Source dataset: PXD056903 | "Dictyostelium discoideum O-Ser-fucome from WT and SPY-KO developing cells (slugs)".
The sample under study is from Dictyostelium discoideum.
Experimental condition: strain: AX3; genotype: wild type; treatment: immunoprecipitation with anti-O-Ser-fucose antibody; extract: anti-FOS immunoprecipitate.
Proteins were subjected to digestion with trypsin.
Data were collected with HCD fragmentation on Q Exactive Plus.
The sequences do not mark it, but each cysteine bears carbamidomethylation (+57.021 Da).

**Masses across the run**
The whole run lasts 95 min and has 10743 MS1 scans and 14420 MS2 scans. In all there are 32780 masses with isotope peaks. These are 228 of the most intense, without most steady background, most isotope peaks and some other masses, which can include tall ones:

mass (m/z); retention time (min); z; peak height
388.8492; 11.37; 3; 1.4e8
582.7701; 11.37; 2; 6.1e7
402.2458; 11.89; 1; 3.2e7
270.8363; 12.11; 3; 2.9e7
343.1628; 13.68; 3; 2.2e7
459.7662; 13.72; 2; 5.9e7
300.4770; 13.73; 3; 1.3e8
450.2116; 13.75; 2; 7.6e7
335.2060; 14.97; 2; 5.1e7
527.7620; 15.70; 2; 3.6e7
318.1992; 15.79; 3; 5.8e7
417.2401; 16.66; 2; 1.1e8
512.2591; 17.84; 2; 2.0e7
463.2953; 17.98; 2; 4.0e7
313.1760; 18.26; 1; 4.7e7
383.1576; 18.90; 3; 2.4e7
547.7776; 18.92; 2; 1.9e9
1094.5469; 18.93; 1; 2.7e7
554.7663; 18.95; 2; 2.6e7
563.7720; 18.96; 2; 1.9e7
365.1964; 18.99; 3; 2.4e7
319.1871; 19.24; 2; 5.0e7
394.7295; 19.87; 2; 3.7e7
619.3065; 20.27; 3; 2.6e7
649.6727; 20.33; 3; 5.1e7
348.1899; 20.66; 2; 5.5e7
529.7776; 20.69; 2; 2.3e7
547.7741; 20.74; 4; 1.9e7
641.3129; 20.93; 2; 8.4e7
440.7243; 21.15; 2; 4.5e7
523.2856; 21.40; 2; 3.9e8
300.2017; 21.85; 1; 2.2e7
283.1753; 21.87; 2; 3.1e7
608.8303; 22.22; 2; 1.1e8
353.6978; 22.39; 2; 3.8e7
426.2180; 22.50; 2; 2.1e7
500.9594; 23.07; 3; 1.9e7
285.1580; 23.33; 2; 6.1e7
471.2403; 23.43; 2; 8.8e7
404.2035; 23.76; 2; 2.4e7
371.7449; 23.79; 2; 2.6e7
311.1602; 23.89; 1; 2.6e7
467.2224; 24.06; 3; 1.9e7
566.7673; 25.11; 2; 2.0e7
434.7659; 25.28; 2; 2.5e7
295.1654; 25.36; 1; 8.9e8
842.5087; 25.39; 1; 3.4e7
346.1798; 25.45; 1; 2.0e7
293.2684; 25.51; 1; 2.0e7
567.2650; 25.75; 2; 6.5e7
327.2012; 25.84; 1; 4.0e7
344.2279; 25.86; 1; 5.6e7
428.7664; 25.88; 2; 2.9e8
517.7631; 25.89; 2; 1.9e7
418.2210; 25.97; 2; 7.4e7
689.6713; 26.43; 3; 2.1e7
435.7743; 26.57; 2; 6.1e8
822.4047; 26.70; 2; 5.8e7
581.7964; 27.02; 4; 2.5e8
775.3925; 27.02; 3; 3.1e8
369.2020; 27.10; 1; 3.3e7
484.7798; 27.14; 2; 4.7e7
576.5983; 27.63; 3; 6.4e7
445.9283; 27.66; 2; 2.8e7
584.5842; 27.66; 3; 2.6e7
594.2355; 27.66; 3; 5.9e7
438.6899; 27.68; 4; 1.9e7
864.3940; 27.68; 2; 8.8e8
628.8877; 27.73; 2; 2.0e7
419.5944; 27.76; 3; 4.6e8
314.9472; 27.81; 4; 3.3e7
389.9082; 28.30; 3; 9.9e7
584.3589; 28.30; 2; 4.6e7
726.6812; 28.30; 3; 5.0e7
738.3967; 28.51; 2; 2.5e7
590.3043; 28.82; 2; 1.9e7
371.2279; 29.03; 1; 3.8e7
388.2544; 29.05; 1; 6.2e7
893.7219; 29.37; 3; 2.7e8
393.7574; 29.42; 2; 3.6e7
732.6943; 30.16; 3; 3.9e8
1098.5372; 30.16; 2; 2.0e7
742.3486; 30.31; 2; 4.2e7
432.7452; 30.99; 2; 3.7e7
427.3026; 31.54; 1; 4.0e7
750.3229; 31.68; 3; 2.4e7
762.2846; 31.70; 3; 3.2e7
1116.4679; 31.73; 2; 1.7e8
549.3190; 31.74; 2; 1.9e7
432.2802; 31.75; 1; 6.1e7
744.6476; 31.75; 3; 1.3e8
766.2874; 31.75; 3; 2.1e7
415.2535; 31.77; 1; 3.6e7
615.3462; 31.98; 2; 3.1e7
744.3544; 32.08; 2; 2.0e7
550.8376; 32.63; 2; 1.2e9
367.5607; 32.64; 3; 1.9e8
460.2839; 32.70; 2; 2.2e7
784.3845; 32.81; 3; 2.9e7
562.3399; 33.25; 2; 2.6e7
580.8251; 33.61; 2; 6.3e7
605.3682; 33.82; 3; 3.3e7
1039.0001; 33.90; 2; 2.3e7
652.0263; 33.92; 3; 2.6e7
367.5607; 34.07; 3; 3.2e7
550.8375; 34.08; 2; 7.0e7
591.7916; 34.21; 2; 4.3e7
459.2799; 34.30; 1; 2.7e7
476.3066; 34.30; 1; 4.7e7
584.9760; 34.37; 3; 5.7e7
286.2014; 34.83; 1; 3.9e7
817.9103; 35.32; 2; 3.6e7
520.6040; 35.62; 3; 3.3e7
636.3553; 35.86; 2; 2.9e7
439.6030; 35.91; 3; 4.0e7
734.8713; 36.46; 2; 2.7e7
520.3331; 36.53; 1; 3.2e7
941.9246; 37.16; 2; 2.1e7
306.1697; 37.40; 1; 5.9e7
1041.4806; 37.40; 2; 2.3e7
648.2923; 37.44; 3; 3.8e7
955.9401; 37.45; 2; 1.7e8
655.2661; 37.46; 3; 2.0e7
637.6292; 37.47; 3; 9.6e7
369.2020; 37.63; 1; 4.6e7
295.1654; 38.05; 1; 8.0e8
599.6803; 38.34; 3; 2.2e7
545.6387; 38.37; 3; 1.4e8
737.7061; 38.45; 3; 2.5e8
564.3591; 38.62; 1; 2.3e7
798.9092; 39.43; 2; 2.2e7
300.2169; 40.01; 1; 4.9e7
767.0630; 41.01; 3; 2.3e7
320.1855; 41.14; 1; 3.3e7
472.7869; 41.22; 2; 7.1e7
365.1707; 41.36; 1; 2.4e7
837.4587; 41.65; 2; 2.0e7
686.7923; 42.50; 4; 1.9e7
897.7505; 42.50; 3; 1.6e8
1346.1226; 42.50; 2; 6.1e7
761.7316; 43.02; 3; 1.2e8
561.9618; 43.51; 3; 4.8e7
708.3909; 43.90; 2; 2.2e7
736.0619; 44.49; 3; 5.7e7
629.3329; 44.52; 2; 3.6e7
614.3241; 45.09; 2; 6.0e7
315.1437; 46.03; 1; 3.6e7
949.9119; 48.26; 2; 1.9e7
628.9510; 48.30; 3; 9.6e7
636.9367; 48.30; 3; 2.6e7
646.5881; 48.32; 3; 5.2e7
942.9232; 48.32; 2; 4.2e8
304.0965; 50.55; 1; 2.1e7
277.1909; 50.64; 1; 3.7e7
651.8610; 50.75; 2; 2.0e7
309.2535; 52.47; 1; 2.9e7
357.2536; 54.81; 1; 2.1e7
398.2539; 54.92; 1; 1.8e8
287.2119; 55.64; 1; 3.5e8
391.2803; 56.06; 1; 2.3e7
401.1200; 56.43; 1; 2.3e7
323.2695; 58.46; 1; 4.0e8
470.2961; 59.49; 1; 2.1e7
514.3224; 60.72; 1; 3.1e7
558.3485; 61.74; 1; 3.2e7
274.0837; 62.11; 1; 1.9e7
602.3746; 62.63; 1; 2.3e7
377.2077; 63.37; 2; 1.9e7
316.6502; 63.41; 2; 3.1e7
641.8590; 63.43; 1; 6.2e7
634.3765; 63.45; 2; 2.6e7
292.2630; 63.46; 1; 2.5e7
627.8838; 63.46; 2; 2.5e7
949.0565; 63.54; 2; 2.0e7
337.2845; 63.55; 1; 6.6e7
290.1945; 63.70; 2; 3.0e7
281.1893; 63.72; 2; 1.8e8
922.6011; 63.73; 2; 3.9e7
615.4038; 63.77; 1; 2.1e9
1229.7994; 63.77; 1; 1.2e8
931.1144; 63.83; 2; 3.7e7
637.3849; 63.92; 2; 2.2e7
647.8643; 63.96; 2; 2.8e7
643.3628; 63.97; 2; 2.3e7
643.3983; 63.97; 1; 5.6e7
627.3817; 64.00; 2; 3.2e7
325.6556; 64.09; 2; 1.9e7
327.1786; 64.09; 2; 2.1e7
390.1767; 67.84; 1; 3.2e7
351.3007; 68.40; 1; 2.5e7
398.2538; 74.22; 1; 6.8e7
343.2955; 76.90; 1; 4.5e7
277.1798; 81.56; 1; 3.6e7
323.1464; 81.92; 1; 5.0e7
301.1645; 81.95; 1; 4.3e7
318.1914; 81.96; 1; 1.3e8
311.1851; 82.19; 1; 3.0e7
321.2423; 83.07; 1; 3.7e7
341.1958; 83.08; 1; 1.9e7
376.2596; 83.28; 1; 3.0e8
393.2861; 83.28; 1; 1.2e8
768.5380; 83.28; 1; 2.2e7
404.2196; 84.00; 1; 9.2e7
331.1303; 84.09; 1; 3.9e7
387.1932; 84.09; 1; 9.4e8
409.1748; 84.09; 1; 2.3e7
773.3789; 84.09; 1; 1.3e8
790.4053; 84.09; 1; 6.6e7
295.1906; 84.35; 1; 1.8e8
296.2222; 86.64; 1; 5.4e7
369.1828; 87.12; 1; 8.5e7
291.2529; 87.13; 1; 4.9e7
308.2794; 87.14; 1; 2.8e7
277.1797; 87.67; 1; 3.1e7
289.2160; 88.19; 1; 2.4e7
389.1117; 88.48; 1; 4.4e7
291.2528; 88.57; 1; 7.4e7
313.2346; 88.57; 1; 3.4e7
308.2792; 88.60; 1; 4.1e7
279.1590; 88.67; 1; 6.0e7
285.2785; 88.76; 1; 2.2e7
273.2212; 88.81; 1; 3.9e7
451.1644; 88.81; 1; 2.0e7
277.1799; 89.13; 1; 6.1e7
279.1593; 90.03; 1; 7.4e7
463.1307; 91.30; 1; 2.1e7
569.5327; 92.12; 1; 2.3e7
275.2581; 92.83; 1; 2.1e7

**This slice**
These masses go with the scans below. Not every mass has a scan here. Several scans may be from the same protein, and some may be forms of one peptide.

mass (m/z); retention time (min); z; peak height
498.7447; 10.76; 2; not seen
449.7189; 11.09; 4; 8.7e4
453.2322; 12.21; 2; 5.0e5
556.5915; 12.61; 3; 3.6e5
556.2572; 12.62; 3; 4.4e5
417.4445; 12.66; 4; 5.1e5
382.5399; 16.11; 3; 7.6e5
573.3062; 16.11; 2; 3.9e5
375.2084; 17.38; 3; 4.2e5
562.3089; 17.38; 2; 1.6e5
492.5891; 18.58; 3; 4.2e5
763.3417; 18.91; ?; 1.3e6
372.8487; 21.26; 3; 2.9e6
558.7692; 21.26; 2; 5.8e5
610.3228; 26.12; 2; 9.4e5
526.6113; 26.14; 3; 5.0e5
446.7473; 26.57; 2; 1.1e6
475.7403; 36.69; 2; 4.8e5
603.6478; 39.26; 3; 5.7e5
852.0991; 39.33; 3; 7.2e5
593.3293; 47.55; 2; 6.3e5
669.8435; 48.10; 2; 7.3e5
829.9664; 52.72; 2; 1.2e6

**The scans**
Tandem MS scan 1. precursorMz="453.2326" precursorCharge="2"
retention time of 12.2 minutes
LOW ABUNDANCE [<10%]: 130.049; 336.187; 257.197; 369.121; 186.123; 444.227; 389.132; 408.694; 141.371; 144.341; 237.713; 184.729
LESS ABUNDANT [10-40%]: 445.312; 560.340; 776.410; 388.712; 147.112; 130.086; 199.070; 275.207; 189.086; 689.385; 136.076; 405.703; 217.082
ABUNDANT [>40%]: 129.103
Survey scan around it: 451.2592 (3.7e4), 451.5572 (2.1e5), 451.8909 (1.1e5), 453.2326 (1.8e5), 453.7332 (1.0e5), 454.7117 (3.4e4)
Possible peptides:
  [+42.0106]-SSEDGIKK [0.99]
Protein: V-type proton ATPase subunit G (atp6v1g, Q54Z13)
Identified fragments:
m/z 129.103: y1-H2O
m/z 445.312: y4
m/z 560.340: y5
m/z 776.410: y7
m/z 388.712: y7++
m/z 147.112: y1
m/z 130.086: y1-NH3
m/z 199.070: b2-H2O
m/z 275.207: y2
m/z 189.086: a2
m/z 689.385: y6
m/z 217.082: b2
m/z 130.049: b1
m/z 336.187: y6-H2O++
m/z 257.197: y2-H2O
m/z 444.227: prec-H2O++
m/z 389.132: internal SEDG

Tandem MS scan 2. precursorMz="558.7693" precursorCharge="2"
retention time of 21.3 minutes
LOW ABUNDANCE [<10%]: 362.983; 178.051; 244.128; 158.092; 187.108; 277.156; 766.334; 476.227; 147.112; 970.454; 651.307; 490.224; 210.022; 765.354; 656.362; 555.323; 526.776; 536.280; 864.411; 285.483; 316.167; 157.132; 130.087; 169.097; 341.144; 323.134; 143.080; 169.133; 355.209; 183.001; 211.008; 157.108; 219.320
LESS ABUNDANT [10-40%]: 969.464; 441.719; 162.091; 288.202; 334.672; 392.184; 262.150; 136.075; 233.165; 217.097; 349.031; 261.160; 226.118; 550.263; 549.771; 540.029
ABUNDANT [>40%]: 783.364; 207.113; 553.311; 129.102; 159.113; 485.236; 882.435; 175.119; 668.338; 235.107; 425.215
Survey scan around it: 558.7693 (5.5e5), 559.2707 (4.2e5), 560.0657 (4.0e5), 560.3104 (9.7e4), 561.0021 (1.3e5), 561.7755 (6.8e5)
Possible peptides:
  FSVDDKYSR [0.99]
Protein: H/ACA ribonucleoprotein complex subunit 3 (nop10, Q54J26)
Identified fragments:
m/z 783.364: y6
m/z 207.113: a2
m/z 553.311: y4
m/z 159.113: internal SV-CO
m/z 485.236: y8++
m/z 882.435: y7
m/z 175.119: y1
m/z 668.338: y5
m/z 235.107: b2
m/z 425.215: y3
m/z 969.464: y8
m/z 441.719: y7++
m/z 334.672: y5++
m/z 392.184: y6++
m/z 262.150: y2
m/z 136.075: imm(Y)
m/z 217.097: b2-H2O
m/z 550.263: prec-NH3++
m/z 549.771: prec-H2O++
m/z 244.128: internal DK
m/z 158.092: y1-NH3
m/z 187.108: internal SV
m/z 277.156: y4++
m/z 766.334: y6-NH3
m/z 476.227: y8-H2O++
m/z 651.307: y5-NH3
m/z 765.354: y6-H2O
m/z 536.280: y4-NH3
m/z 316.167: b3-H2O
m/z 169.097: internal SV-H2O
m/z 157.108: y1-H2O

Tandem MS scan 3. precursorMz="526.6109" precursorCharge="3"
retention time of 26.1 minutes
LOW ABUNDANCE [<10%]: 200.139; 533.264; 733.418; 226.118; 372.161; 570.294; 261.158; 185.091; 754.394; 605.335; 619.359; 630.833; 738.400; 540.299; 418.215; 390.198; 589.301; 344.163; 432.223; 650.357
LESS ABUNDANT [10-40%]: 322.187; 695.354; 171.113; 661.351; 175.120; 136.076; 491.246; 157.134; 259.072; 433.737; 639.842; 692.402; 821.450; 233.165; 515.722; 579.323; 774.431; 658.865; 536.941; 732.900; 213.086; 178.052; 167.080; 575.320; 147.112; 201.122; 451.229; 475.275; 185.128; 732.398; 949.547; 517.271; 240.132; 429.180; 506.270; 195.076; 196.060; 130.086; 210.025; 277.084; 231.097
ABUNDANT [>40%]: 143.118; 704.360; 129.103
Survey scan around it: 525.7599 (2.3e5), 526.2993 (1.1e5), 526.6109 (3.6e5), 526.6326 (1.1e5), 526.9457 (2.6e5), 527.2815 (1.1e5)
Possible peptides:
  AVEEAEKEIKEFR [0.99]
Protein: V-type proton ATPase subunit G (atp6v1g, Q54Z13)
Identified fragments:
m/z 143.118: a2
m/z 704.360: y11++
m/z 322.187: y2
m/z 695.354: y11-H2O++
m/z 171.113: b2
m/z 175.120: y1
m/z 491.246: b9-H2O++
m/z 639.842: y10++
m/z 692.402: y5
m/z 821.450: y6
m/z 579.323: y4
m/z 575.320: y9++
m/z 451.229: y3
m/z 475.275: y7++
m/z 949.547: y7
m/z 226.118: y3++
m/z 630.833: y10-H2O++

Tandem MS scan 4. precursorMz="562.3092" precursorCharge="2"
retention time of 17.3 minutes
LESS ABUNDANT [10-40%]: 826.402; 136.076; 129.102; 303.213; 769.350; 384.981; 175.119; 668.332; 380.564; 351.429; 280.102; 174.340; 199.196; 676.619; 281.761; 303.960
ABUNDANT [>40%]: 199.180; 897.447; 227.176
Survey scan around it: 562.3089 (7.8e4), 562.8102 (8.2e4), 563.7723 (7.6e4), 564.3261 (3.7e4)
Possible peptides:
  ILASASYDRK [0.90]
Protein: Protein SEC13 homolog (sec13, Q54DS8)
Identified fragments:
m/z 199.180: a2
m/z 897.447: y8
m/z 227.176: b2
m/z 826.402: y7
m/z 136.076: imm(Y)
m/z 129.102: y1-H2O
m/z 303.213: y2
m/z 668.332: y5

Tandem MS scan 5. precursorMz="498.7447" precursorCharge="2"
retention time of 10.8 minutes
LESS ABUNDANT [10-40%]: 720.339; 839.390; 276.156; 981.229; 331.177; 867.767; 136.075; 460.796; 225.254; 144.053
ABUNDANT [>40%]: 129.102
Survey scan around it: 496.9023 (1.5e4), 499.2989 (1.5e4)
Possible peptides:
  GVYERDEK selected as M+1 [0.55]
  none of these [0.45]
Protein: Uncharacterized protein (DDB_G0281993, Q54T55), if the peptide is right
Identified fragments:
m/z 129.102: a2
m/z 720.339: b6
m/z 839.390: y6
m/z 276.156: y2
m/z 136.075: imm(Y)

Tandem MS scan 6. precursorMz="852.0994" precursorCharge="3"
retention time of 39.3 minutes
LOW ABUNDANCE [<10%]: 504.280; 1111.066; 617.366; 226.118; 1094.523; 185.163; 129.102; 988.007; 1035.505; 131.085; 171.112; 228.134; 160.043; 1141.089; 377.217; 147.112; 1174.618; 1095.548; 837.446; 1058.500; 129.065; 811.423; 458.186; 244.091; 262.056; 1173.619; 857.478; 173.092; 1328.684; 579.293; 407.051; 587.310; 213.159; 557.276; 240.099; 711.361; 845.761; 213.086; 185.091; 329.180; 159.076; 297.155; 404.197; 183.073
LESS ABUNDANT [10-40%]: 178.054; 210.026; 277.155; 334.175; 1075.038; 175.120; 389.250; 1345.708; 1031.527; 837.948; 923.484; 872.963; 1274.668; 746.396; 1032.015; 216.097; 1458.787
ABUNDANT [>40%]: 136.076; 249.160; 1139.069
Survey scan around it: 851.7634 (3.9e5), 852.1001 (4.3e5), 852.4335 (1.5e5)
Possible peptides:
  YLGASSETASQLATNANKEIDTIR selected as M+1 [0.99]
Protein: V-type proton ATPase subunit G (atp6v1g, Q54Z13)
Identified fragments:
m/z 136.076: imm(Y)
m/z 249.160: a2
m/z 1139.069: y22++
m/z 277.155: b2
m/z 334.175: b3
m/z 1075.038: y20++
m/z 175.120: y1
m/z 389.250: y3
m/z 1345.708: y12
m/z 1031.527: y19++
m/z 837.948: y15++ 13C
m/z 923.484: y17++
m/z 872.963: y16++
m/z 1274.668: y11
m/z 746.396: y6
m/z 216.097: internal SQ
m/z 1458.787: y13
m/z 504.280: y4
m/z 617.366: y5
m/z 988.007: y18++
m/z 171.112: internal LG
m/z 1174.618: y10 13C
m/z 837.446: y15++
m/z 129.065: internal GA
m/z 1173.619: y10
m/z 857.478: y7-NH3
m/z 173.092: internal TA
m/z 1328.684: y12-NH3
m/z 587.310: y10++
m/z 845.761: prec-H2O+++
m/z 329.180: internal SQL
m/z 159.076: internal AS

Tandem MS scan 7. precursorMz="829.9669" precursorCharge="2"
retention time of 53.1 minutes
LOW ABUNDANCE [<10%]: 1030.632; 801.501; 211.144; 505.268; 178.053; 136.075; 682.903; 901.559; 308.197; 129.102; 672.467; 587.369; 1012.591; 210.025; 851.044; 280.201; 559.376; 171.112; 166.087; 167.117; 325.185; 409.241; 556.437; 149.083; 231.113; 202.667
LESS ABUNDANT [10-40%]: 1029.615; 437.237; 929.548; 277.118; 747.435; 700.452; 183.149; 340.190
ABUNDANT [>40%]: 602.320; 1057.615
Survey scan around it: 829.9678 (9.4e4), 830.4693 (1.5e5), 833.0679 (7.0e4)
Possible peptides:
  RFGLLLTQQPPLEF [0.99]
Protein: H/ACA ribonucleoprotein complex subunit 3 (nop10, Q54J26)
Identified fragments:
m/z 602.320: y5
m/z 1057.615: b9
m/z 1029.615: a9
m/z 437.237: internal PPLE
m/z 929.548: b8
m/z 277.118: y2-H2O
m/z 747.435: b13++
m/z 700.452: b6
m/z 183.149: internal PL-CO
m/z 340.190: internal PLE
m/z 801.501: b7
m/z 211.144: internal PL
m/z 505.268: y4
m/z 682.903: b12++
m/z 901.559: a8
m/z 308.197: internal PPL
m/z 587.369: b5
m/z 559.376: a5
m/z 171.112: internal GL
m/z 166.087: y1

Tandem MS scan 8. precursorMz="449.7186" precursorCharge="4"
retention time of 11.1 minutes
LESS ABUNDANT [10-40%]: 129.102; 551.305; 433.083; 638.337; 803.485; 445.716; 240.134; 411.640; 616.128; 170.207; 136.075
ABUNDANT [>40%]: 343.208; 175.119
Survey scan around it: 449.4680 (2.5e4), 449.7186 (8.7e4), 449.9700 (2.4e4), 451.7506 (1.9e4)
Possible peptides:
  KESPNHEATYSAHPAR selected as M+1 [0.90]
Protein: H/ACA ribonucleoprotein complex subunit 3 (nop10, Q54J26)
Identified fragments:
m/z 343.208: y3
m/z 175.119: y1
m/z 551.305: y5
m/z 638.337: y6
m/z 240.134: b2-H2O
m/z 136.075: imm(Y)

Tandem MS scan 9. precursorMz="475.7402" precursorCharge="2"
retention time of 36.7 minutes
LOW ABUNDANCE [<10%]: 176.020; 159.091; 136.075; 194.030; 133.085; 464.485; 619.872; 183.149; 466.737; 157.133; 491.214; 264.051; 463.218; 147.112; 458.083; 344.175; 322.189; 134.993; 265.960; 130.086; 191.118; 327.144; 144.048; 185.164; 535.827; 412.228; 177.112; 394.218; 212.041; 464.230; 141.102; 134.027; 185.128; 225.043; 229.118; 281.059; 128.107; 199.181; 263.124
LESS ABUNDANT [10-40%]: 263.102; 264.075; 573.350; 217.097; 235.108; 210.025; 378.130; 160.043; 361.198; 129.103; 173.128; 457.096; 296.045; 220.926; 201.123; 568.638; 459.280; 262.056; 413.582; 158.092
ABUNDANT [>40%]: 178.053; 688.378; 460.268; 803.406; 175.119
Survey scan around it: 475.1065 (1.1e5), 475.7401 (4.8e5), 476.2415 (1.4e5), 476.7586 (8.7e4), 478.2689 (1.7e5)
Possible peptides:
  FDDIVWR [0.99]
Protein: Protein SEC13 homolog (sec13, Q54DS8)
Identified fragments:
m/z 688.378: y5
m/z 460.268: y3
m/z 803.406: y6
m/z 175.119: y1
m/z 263.102: b2
m/z 573.350: y4
m/z 235.108: a2
m/z 378.130: b3
m/z 361.198: y2
m/z 201.123: internal DI-CO
m/z 158.092: y1-NH3
m/z 159.091: imm(W)
m/z 466.737: prec-H2O++
m/z 491.214: b4
m/z 463.218: a4
m/z 344.175: y2-NH3
m/z 229.118: internal DI

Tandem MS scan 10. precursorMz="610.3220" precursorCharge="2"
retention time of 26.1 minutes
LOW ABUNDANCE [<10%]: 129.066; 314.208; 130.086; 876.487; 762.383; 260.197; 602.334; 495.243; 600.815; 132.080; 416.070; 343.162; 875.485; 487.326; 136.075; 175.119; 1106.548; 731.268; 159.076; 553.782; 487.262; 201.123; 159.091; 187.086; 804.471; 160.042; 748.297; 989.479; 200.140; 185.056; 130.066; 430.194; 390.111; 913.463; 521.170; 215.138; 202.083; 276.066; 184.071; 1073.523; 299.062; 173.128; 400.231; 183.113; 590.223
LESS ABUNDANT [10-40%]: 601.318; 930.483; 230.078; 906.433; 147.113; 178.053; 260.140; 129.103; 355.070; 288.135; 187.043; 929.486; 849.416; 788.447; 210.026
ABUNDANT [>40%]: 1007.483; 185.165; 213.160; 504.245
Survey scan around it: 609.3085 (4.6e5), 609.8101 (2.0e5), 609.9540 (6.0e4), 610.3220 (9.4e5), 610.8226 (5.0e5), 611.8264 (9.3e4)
Possible peptides:
  IVTGSCDNLIK [0.99]
Protein: Protein SEC13 homolog (sec13, Q54DS8)
Identified fragments:
m/z 1007.483: y9
m/z 185.165: a2
m/z 213.160: b2
m/z 504.245: y9++
m/z 601.318: prec-H2O++
m/z 230.078: internal DN
m/z 906.433: y8
m/z 147.113: y1
m/z 129.103: y1-H2O
m/z 849.416: y7
m/z 314.208: b3
m/z 130.086: y1-NH3
m/z 762.383: y6
m/z 260.197: y2
m/z 495.243: y9-H2O++
m/z 343.162: internal DNL
m/z 487.326: y4
m/z 1106.548: y10
m/z 159.076: internal TG
m/z 553.782: y10++
m/z 201.123: internal VT
m/z 989.479: y9-H2O
m/z 390.111: internal CDN
m/z 202.083: internal DN-CO
m/z 276.066: internal CD
m/z 1073.523: b10
m/z 173.128: internal VT-CO
m/z 183.113: internal VT-H2O

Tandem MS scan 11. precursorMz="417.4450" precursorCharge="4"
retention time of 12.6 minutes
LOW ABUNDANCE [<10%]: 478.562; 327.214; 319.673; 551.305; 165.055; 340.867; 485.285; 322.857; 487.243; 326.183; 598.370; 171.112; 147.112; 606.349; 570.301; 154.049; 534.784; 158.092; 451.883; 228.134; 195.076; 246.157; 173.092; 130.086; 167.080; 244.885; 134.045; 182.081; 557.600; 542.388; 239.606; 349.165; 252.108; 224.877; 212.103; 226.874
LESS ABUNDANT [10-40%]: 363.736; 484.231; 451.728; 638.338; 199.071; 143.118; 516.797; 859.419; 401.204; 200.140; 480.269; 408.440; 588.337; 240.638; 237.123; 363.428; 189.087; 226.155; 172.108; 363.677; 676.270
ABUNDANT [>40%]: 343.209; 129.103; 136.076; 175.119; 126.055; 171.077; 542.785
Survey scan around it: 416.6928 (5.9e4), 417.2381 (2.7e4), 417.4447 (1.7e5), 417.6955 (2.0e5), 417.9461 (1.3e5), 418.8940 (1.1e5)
Possible peptides:
  ESPNHEATYSAHPAR [0.99]
Protein: H/ACA ribonucleoprotein complex subunit 3 (nop10, Q54J26)
Identified fragments:
m/z 343.209: y3
m/z 136.076: imm(Y)
m/z 175.119: y1
m/z 484.231: y13+++
m/z 451.728: y8++
m/z 638.338: y6
m/z 199.071: b2-H2O
m/z 401.204: y7++
m/z 480.269: y4
m/z 240.638: y4++
m/z 363.428: y13++++
m/z 189.087: a2
m/z 172.108: y3++
m/z 363.677: y13++++ 13C
m/z 676.270: b6-H2O
m/z 319.673: y6++
m/z 551.305: y5
m/z 487.243: y9++
m/z 326.183: y3-NH3
m/z 158.092: y1-NH3
m/z 451.883: y12+++
m/z 246.157: y2
m/z 173.092: internal AT
m/z 349.165: internal PNH
m/z 252.108: internal NH
m/z 212.103: internal PN

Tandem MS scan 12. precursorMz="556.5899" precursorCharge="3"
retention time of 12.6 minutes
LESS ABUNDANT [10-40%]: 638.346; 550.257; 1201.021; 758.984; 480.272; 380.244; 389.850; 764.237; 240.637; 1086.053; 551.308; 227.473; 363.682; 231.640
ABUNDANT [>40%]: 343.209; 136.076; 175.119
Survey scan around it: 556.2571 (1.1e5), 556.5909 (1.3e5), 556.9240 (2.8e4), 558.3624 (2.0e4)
Possible peptides:
  ESPNHEATYSAHPAR selected as M+1 [0.90]
Protein: H/ACA ribonucleoprotein complex subunit 3 (nop10, Q54J26)
Identified fragments:
m/z 343.209: y3
m/z 136.076: imm(Y)
m/z 175.119: y1
m/z 638.346: y6
m/z 550.257: prec-H2O+++
m/z 480.272: y4
m/z 240.637: y4++
m/z 551.308: y5

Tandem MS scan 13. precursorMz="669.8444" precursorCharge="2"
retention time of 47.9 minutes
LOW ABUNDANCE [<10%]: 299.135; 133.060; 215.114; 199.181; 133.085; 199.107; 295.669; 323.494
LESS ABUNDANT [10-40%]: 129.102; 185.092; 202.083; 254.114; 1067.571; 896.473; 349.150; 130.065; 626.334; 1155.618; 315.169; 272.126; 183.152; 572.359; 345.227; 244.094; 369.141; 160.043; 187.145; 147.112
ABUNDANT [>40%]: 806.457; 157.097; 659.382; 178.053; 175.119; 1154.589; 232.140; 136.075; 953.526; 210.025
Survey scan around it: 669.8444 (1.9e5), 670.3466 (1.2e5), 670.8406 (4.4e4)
Possible peptides:
  SPSNFFSNLLGR [0.99]
Protein: Uncharacterized protein (DDB_G0281993, Q54T55)
Identified fragments:
m/z 806.457: y7
m/z 157.097: a2
m/z 659.382: y6
m/z 175.119: y1
m/z 1154.589: y10
m/z 232.140: y2
m/z 953.526: y8
m/z 185.092: b2
m/z 202.083: internal SN
m/z 254.114: b3-H2O
m/z 1067.571: y9
m/z 349.150: internal SNF
m/z 626.334: y11++
m/z 315.169: internal SNL
m/z 272.126: b3
m/z 572.359: y5
m/z 345.227: y3
m/z 369.141: b4-NH3
m/z 299.135: internal PSN
m/z 215.114: y2-NH3

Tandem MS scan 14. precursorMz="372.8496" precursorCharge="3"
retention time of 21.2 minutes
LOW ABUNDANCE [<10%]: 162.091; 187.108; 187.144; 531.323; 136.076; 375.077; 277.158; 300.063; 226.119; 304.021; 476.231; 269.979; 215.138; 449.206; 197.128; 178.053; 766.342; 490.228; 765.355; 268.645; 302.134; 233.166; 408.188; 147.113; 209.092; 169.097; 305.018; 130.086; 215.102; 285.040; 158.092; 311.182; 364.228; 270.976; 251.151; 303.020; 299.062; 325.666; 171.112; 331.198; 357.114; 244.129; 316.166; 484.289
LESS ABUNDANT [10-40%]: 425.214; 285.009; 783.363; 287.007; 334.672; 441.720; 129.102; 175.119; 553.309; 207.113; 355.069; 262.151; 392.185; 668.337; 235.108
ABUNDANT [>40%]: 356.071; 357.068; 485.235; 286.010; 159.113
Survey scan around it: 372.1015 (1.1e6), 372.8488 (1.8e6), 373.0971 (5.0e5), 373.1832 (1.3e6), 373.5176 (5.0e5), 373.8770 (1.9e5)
The same neutral mass as scan 2, in a different charge state and at about the same time. The peaks in common include that scan's y4, y4++, y5, y5++, y6, y6++, y7++ and y8++.
Possible peptides:
  FSVDDKYSR [0.99]
Protein: H/ACA ribonucleoprotein complex subunit 3 (nop10, Q54J26)
Identified fragments:
m/z 485.235: y8++
m/z 425.214: y3
m/z 783.363: y6
m/z 334.672: y5++
m/z 441.720: y7++
m/z 175.119: y1
m/z 553.309: y4
m/z 207.113: a2
m/z 262.151: y2
m/z 392.185: y6++
m/z 668.337: y5
m/z 235.108: b2
m/z 136.076: imm(Y)
m/z 277.158: y4++
m/z 476.231: y8-H2O++
m/z 449.206: b4
m/z 766.342: y6-NH3
m/z 765.355: y6-H2O
m/z 268.645: y4-NH3++
m/z 302.134: internal SVD
m/z 408.188: y3-NH3
m/z 158.092: y1-NH3
m/z 325.666: y5-H2O++
m/z 316.166: b3-H2O

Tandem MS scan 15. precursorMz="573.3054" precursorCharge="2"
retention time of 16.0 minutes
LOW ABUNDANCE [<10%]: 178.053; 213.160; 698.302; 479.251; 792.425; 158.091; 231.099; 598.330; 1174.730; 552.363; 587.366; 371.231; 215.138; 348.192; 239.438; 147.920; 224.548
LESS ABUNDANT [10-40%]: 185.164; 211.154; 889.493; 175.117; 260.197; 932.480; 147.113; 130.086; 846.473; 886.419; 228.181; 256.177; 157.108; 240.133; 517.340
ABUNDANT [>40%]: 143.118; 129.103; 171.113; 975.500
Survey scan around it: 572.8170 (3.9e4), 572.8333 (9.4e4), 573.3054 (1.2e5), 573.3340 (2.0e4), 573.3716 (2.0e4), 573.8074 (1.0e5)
Against scan 3, this peptide measures about 432.21 Da lighter. The peaks in common include scan 3's b2. Shifted by that mass: that scan's y4 to 147.113 (y1 here), y7 to 517.340 (y4 here).
Possible peptides:
  AVEEAEKEIK [0.90]
Protein: V-type proton ATPase subunit G (atp6v1g, Q54Z13)
Identified fragments:
m/z 143.118: a2
m/z 129.103: y1-H2O
m/z 171.113: b2
m/z 975.500: y8
m/z 260.197: y2
m/z 147.113: y1
m/z 130.086: y1-NH3
m/z 886.419: b8
m/z 517.340: y4
m/z 479.251: y8-H2O++
m/z 371.231: y3-H2O

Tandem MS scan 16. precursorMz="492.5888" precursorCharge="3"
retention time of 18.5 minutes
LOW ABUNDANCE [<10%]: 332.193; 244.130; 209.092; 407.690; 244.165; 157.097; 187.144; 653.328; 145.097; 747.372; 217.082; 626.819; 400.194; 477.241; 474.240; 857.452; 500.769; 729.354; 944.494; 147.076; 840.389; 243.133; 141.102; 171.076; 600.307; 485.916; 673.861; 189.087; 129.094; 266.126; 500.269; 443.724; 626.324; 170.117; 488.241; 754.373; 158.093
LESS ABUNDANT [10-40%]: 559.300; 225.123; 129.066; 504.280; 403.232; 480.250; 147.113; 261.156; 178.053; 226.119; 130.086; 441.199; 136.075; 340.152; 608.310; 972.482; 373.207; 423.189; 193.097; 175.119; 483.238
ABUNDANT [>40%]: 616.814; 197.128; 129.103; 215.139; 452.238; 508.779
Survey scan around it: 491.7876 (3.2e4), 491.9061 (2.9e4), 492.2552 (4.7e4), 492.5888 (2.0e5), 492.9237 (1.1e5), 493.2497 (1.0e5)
Possible peptides:
  EIDTIRNETAANK selected as M+1 [0.99]
Protein: V-type proton ATPase subunit G (atp6v1g, Q54Z13)
Identified fragments:
m/z 616.814: y11++
m/z 129.103: y1-H2O
m/z 215.139: a2
m/z 452.238: y8++
m/z 508.779: y9++
m/z 559.300: y10++
m/z 225.123: b2-H2O
m/z 504.280: y5
m/z 403.232: y4
m/z 147.113: y1
m/z 261.156: y2
m/z 130.086: y1-NH3
m/z 441.199: b4-H2O
m/z 340.152: b3-H2O
m/z 608.310: y11-NH3++
m/z 332.193: y3
m/z 244.130: y2-NH3
m/z 747.372: y7
m/z 217.082: internal DT
m/z 400.194: internal RNE
m/z 477.241: b8-H2O++
m/z 500.769: y9-NH3++ 13C
m/z 729.354: y7-H2O
m/z 243.133: b2
m/z 189.087: internal DT-CO
m/z 500.269: y9-NH3++
m/z 443.724: y8-NH3++

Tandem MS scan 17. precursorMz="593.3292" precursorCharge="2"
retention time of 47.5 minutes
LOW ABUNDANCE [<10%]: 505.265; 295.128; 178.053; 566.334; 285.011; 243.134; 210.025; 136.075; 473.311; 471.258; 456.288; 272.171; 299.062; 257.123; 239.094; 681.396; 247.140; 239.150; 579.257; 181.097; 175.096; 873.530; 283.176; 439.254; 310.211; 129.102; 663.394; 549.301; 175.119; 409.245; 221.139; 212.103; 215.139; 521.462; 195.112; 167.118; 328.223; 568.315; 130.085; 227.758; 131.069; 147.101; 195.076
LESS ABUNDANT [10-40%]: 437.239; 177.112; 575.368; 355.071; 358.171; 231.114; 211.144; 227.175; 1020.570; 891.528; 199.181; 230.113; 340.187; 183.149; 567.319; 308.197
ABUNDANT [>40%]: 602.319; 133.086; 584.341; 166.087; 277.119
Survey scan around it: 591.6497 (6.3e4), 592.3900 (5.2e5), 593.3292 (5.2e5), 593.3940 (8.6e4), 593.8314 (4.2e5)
Against scan 7, this peptide measures about 473.28 Da lighter. Shared peaks include scan 7's y1, y4 and y5. Moved by the same mass: scan 7's b6 to 227.175 (b2 here), b7 to 328.223 (b3 here), b9 to 584.341 (b5 here).
Possible peptides:
  LLTQQPPLEF [0.99]
Protein: H/ACA ribonucleoprotein complex subunit 3 (nop10, Q54J26)
Identified fragments:
m/z 602.319: y5
m/z 584.341: b5
m/z 166.087: y1
m/z 277.119: y2-H2O
m/z 437.239: internal PPLE
m/z 358.171: internal TQQ
m/z 211.144: internal PL
m/z 227.175: b2
m/z 1020.570: b9
m/z 891.528: b8
m/z 199.181: a2
m/z 230.113: internal TQ
m/z 340.187: internal PLE
m/z 183.149: internal PL-CO
m/z 567.319: b5-NH3
m/z 308.197: internal PPL
m/z 505.265: y4
m/z 295.128: y2
m/z 566.334: b5-H2O
m/z 243.134: internal LE
m/z 471.258: internal LTQQ
m/z 456.288: b4
m/z 257.123: internal QQ
m/z 681.396: b6
m/z 873.530: b8-H2O
m/z 439.254: b4-NH3
m/z 310.211: b3-H2O
m/z 212.103: internal TQ-H2O
m/z 215.139: internal LT
m/z 195.112: internal PP
m/z 167.118: internal PP-CO
m/z 328.223: b3

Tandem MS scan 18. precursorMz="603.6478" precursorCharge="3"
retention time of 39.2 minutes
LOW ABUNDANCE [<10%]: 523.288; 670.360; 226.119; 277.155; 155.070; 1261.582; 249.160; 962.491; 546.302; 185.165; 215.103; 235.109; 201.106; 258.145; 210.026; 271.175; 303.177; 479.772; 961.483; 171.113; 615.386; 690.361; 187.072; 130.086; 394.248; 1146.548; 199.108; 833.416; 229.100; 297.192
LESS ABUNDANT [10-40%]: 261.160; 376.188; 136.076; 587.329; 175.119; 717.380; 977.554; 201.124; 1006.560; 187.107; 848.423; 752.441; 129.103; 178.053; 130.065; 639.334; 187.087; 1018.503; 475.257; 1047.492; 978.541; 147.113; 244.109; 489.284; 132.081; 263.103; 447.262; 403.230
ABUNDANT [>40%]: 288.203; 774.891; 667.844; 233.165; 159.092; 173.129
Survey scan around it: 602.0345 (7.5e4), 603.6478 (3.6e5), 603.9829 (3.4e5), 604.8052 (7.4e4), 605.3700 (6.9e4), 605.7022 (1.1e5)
Possible peptides:
  IFDVGGENPQHLVDLR [0.99]
Protein: Protein SEC13 homolog (sec13, Q54DS8)
Identified fragments:
m/z 288.203: y2
m/z 774.891: y14++
m/z 667.844: y12++
m/z 233.165: a2
m/z 261.160: b2
m/z 376.188: b3
m/z 175.119: y1
m/z 717.380: y13++
m/z 977.554: y8
m/z 187.107: internal DV-CO
m/z 848.423: y15++
m/z 752.441: y6
m/z 639.334: y11++
m/z 475.257: b4
m/z 489.284: y8++
m/z 263.103: internal FD
m/z 447.262: a4
m/z 403.230: y3
m/z 226.119: internal PQ
m/z 546.302: y9++
m/z 215.103: internal DV
m/z 235.109: internal FD-CO
m/z 271.175: y2-NH3
m/z 615.386: y5
m/z 690.361: internal PQHLVD
m/z 187.072: internal GE

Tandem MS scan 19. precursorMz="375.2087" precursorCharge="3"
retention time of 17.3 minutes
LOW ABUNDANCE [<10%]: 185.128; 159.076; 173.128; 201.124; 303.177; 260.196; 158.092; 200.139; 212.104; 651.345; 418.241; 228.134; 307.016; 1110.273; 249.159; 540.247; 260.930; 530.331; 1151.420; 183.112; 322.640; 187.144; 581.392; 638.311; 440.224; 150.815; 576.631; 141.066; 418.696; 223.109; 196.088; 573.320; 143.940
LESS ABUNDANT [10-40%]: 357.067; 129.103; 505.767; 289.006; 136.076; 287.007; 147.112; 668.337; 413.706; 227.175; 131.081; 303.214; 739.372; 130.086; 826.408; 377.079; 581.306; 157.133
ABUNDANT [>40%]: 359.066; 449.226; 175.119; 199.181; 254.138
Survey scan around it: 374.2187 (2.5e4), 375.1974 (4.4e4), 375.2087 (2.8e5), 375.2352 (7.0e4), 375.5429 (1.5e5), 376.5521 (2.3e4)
Same neutral mass as scan 4, in a different charge state and at about the same time. The peaks in common include that scan's b2, y2, y5 and y7.
Possible peptides:
  ILASASYDRK [0.99]
Protein: Protein SEC13 homolog (sec13, Q54DS8)
Identified fragments:
m/z 449.226: y8++
m/z 199.181: a2
m/z 129.103: y1-H2O
m/z 505.767: y9++
m/z 136.076: imm(Y)
m/z 147.112: y1
m/z 668.337: y5
m/z 413.706: y7++
m/z 227.175: b2
m/z 131.081: internal AS-CO
m/z 303.214: y2
m/z 739.372: y6
m/z 130.086: y1-NH3
m/z 826.408: y7
m/z 581.306: y4
m/z 157.133: internal LA-CO
m/z 185.128: internal LA
m/z 159.076: internal AS
m/z 418.241: y3
m/z 440.224: y8-H2O++
m/z 141.066: internal AS-H2O

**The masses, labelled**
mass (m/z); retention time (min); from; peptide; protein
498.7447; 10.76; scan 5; GVYERDEK selected as M+1 (uncertain); Uncharacterized protein (Q54T55), if the peptide is right
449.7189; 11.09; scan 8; KESPNHEATYSAHPAR selected as M+1; nop10
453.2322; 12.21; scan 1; [+42.0106]-SSEDGIKK; atp6v1g
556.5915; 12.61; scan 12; ESPNHEATYSAHPAR selected as M+1; nop10
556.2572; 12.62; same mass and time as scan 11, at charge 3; ESPNHEATYSAHPAR; nop10
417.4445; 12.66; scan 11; ESPNHEATYSAHPAR; nop10
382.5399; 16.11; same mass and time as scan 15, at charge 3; AVEEAEKEIK; atp6v1g
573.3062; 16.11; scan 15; AVEEAEKEIK; atp6v1g
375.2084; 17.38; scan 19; ILASASYDRK; sec13
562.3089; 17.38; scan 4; ILASASYDRK; sec13
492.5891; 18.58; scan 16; EIDTIRNETAANK selected as M+1; atp6v1g
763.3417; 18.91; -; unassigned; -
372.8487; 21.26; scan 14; FSVDDKYSR; nop10
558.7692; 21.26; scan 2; FSVDDKYSR; nop10
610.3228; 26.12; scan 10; IVTGSCDNLIK; sec13
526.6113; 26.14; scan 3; AVEEAEKEIKEFR; atp6v1g
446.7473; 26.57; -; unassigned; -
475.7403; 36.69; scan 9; FDDIVWR; sec13
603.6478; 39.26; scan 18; IFDVGGENPQHLVDLR; sec13
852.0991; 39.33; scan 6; YLGASSETASQLATNANKEIDTIR selected as M+1; atp6v1g
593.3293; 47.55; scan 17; LLTQQPPLEF; nop10
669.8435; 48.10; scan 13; SPSNFFSNLLGR; Uncharacterized protein (Q54T55)
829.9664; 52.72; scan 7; RFGLLLTQQPPLEF; nop10

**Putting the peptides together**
- Scans 1, 3, 6, 15 and 16: 5 peptides of V-type proton ATPase subunit G (atp6v1g, Q54Z13). These scans cover residues 2-9, 35-47 and 61-91 of its 107 residues.
- Scans 2, 7, 8, 11, 12, 14 and 17: 5 peptides of H/ACA ribonucleoprotein complex subunit 3 (nop10, Q54J26). These scans cover residues 19-43 and 51-64 of its 64 residues.
- Scans 4, 9, 10, 18 and 19: 4 peptides of Protein SEC13 homolog (sec13, Q54DS8). These scans cover residues 37-52, 71-80, 180-190 and 256-262 of its 301 residues.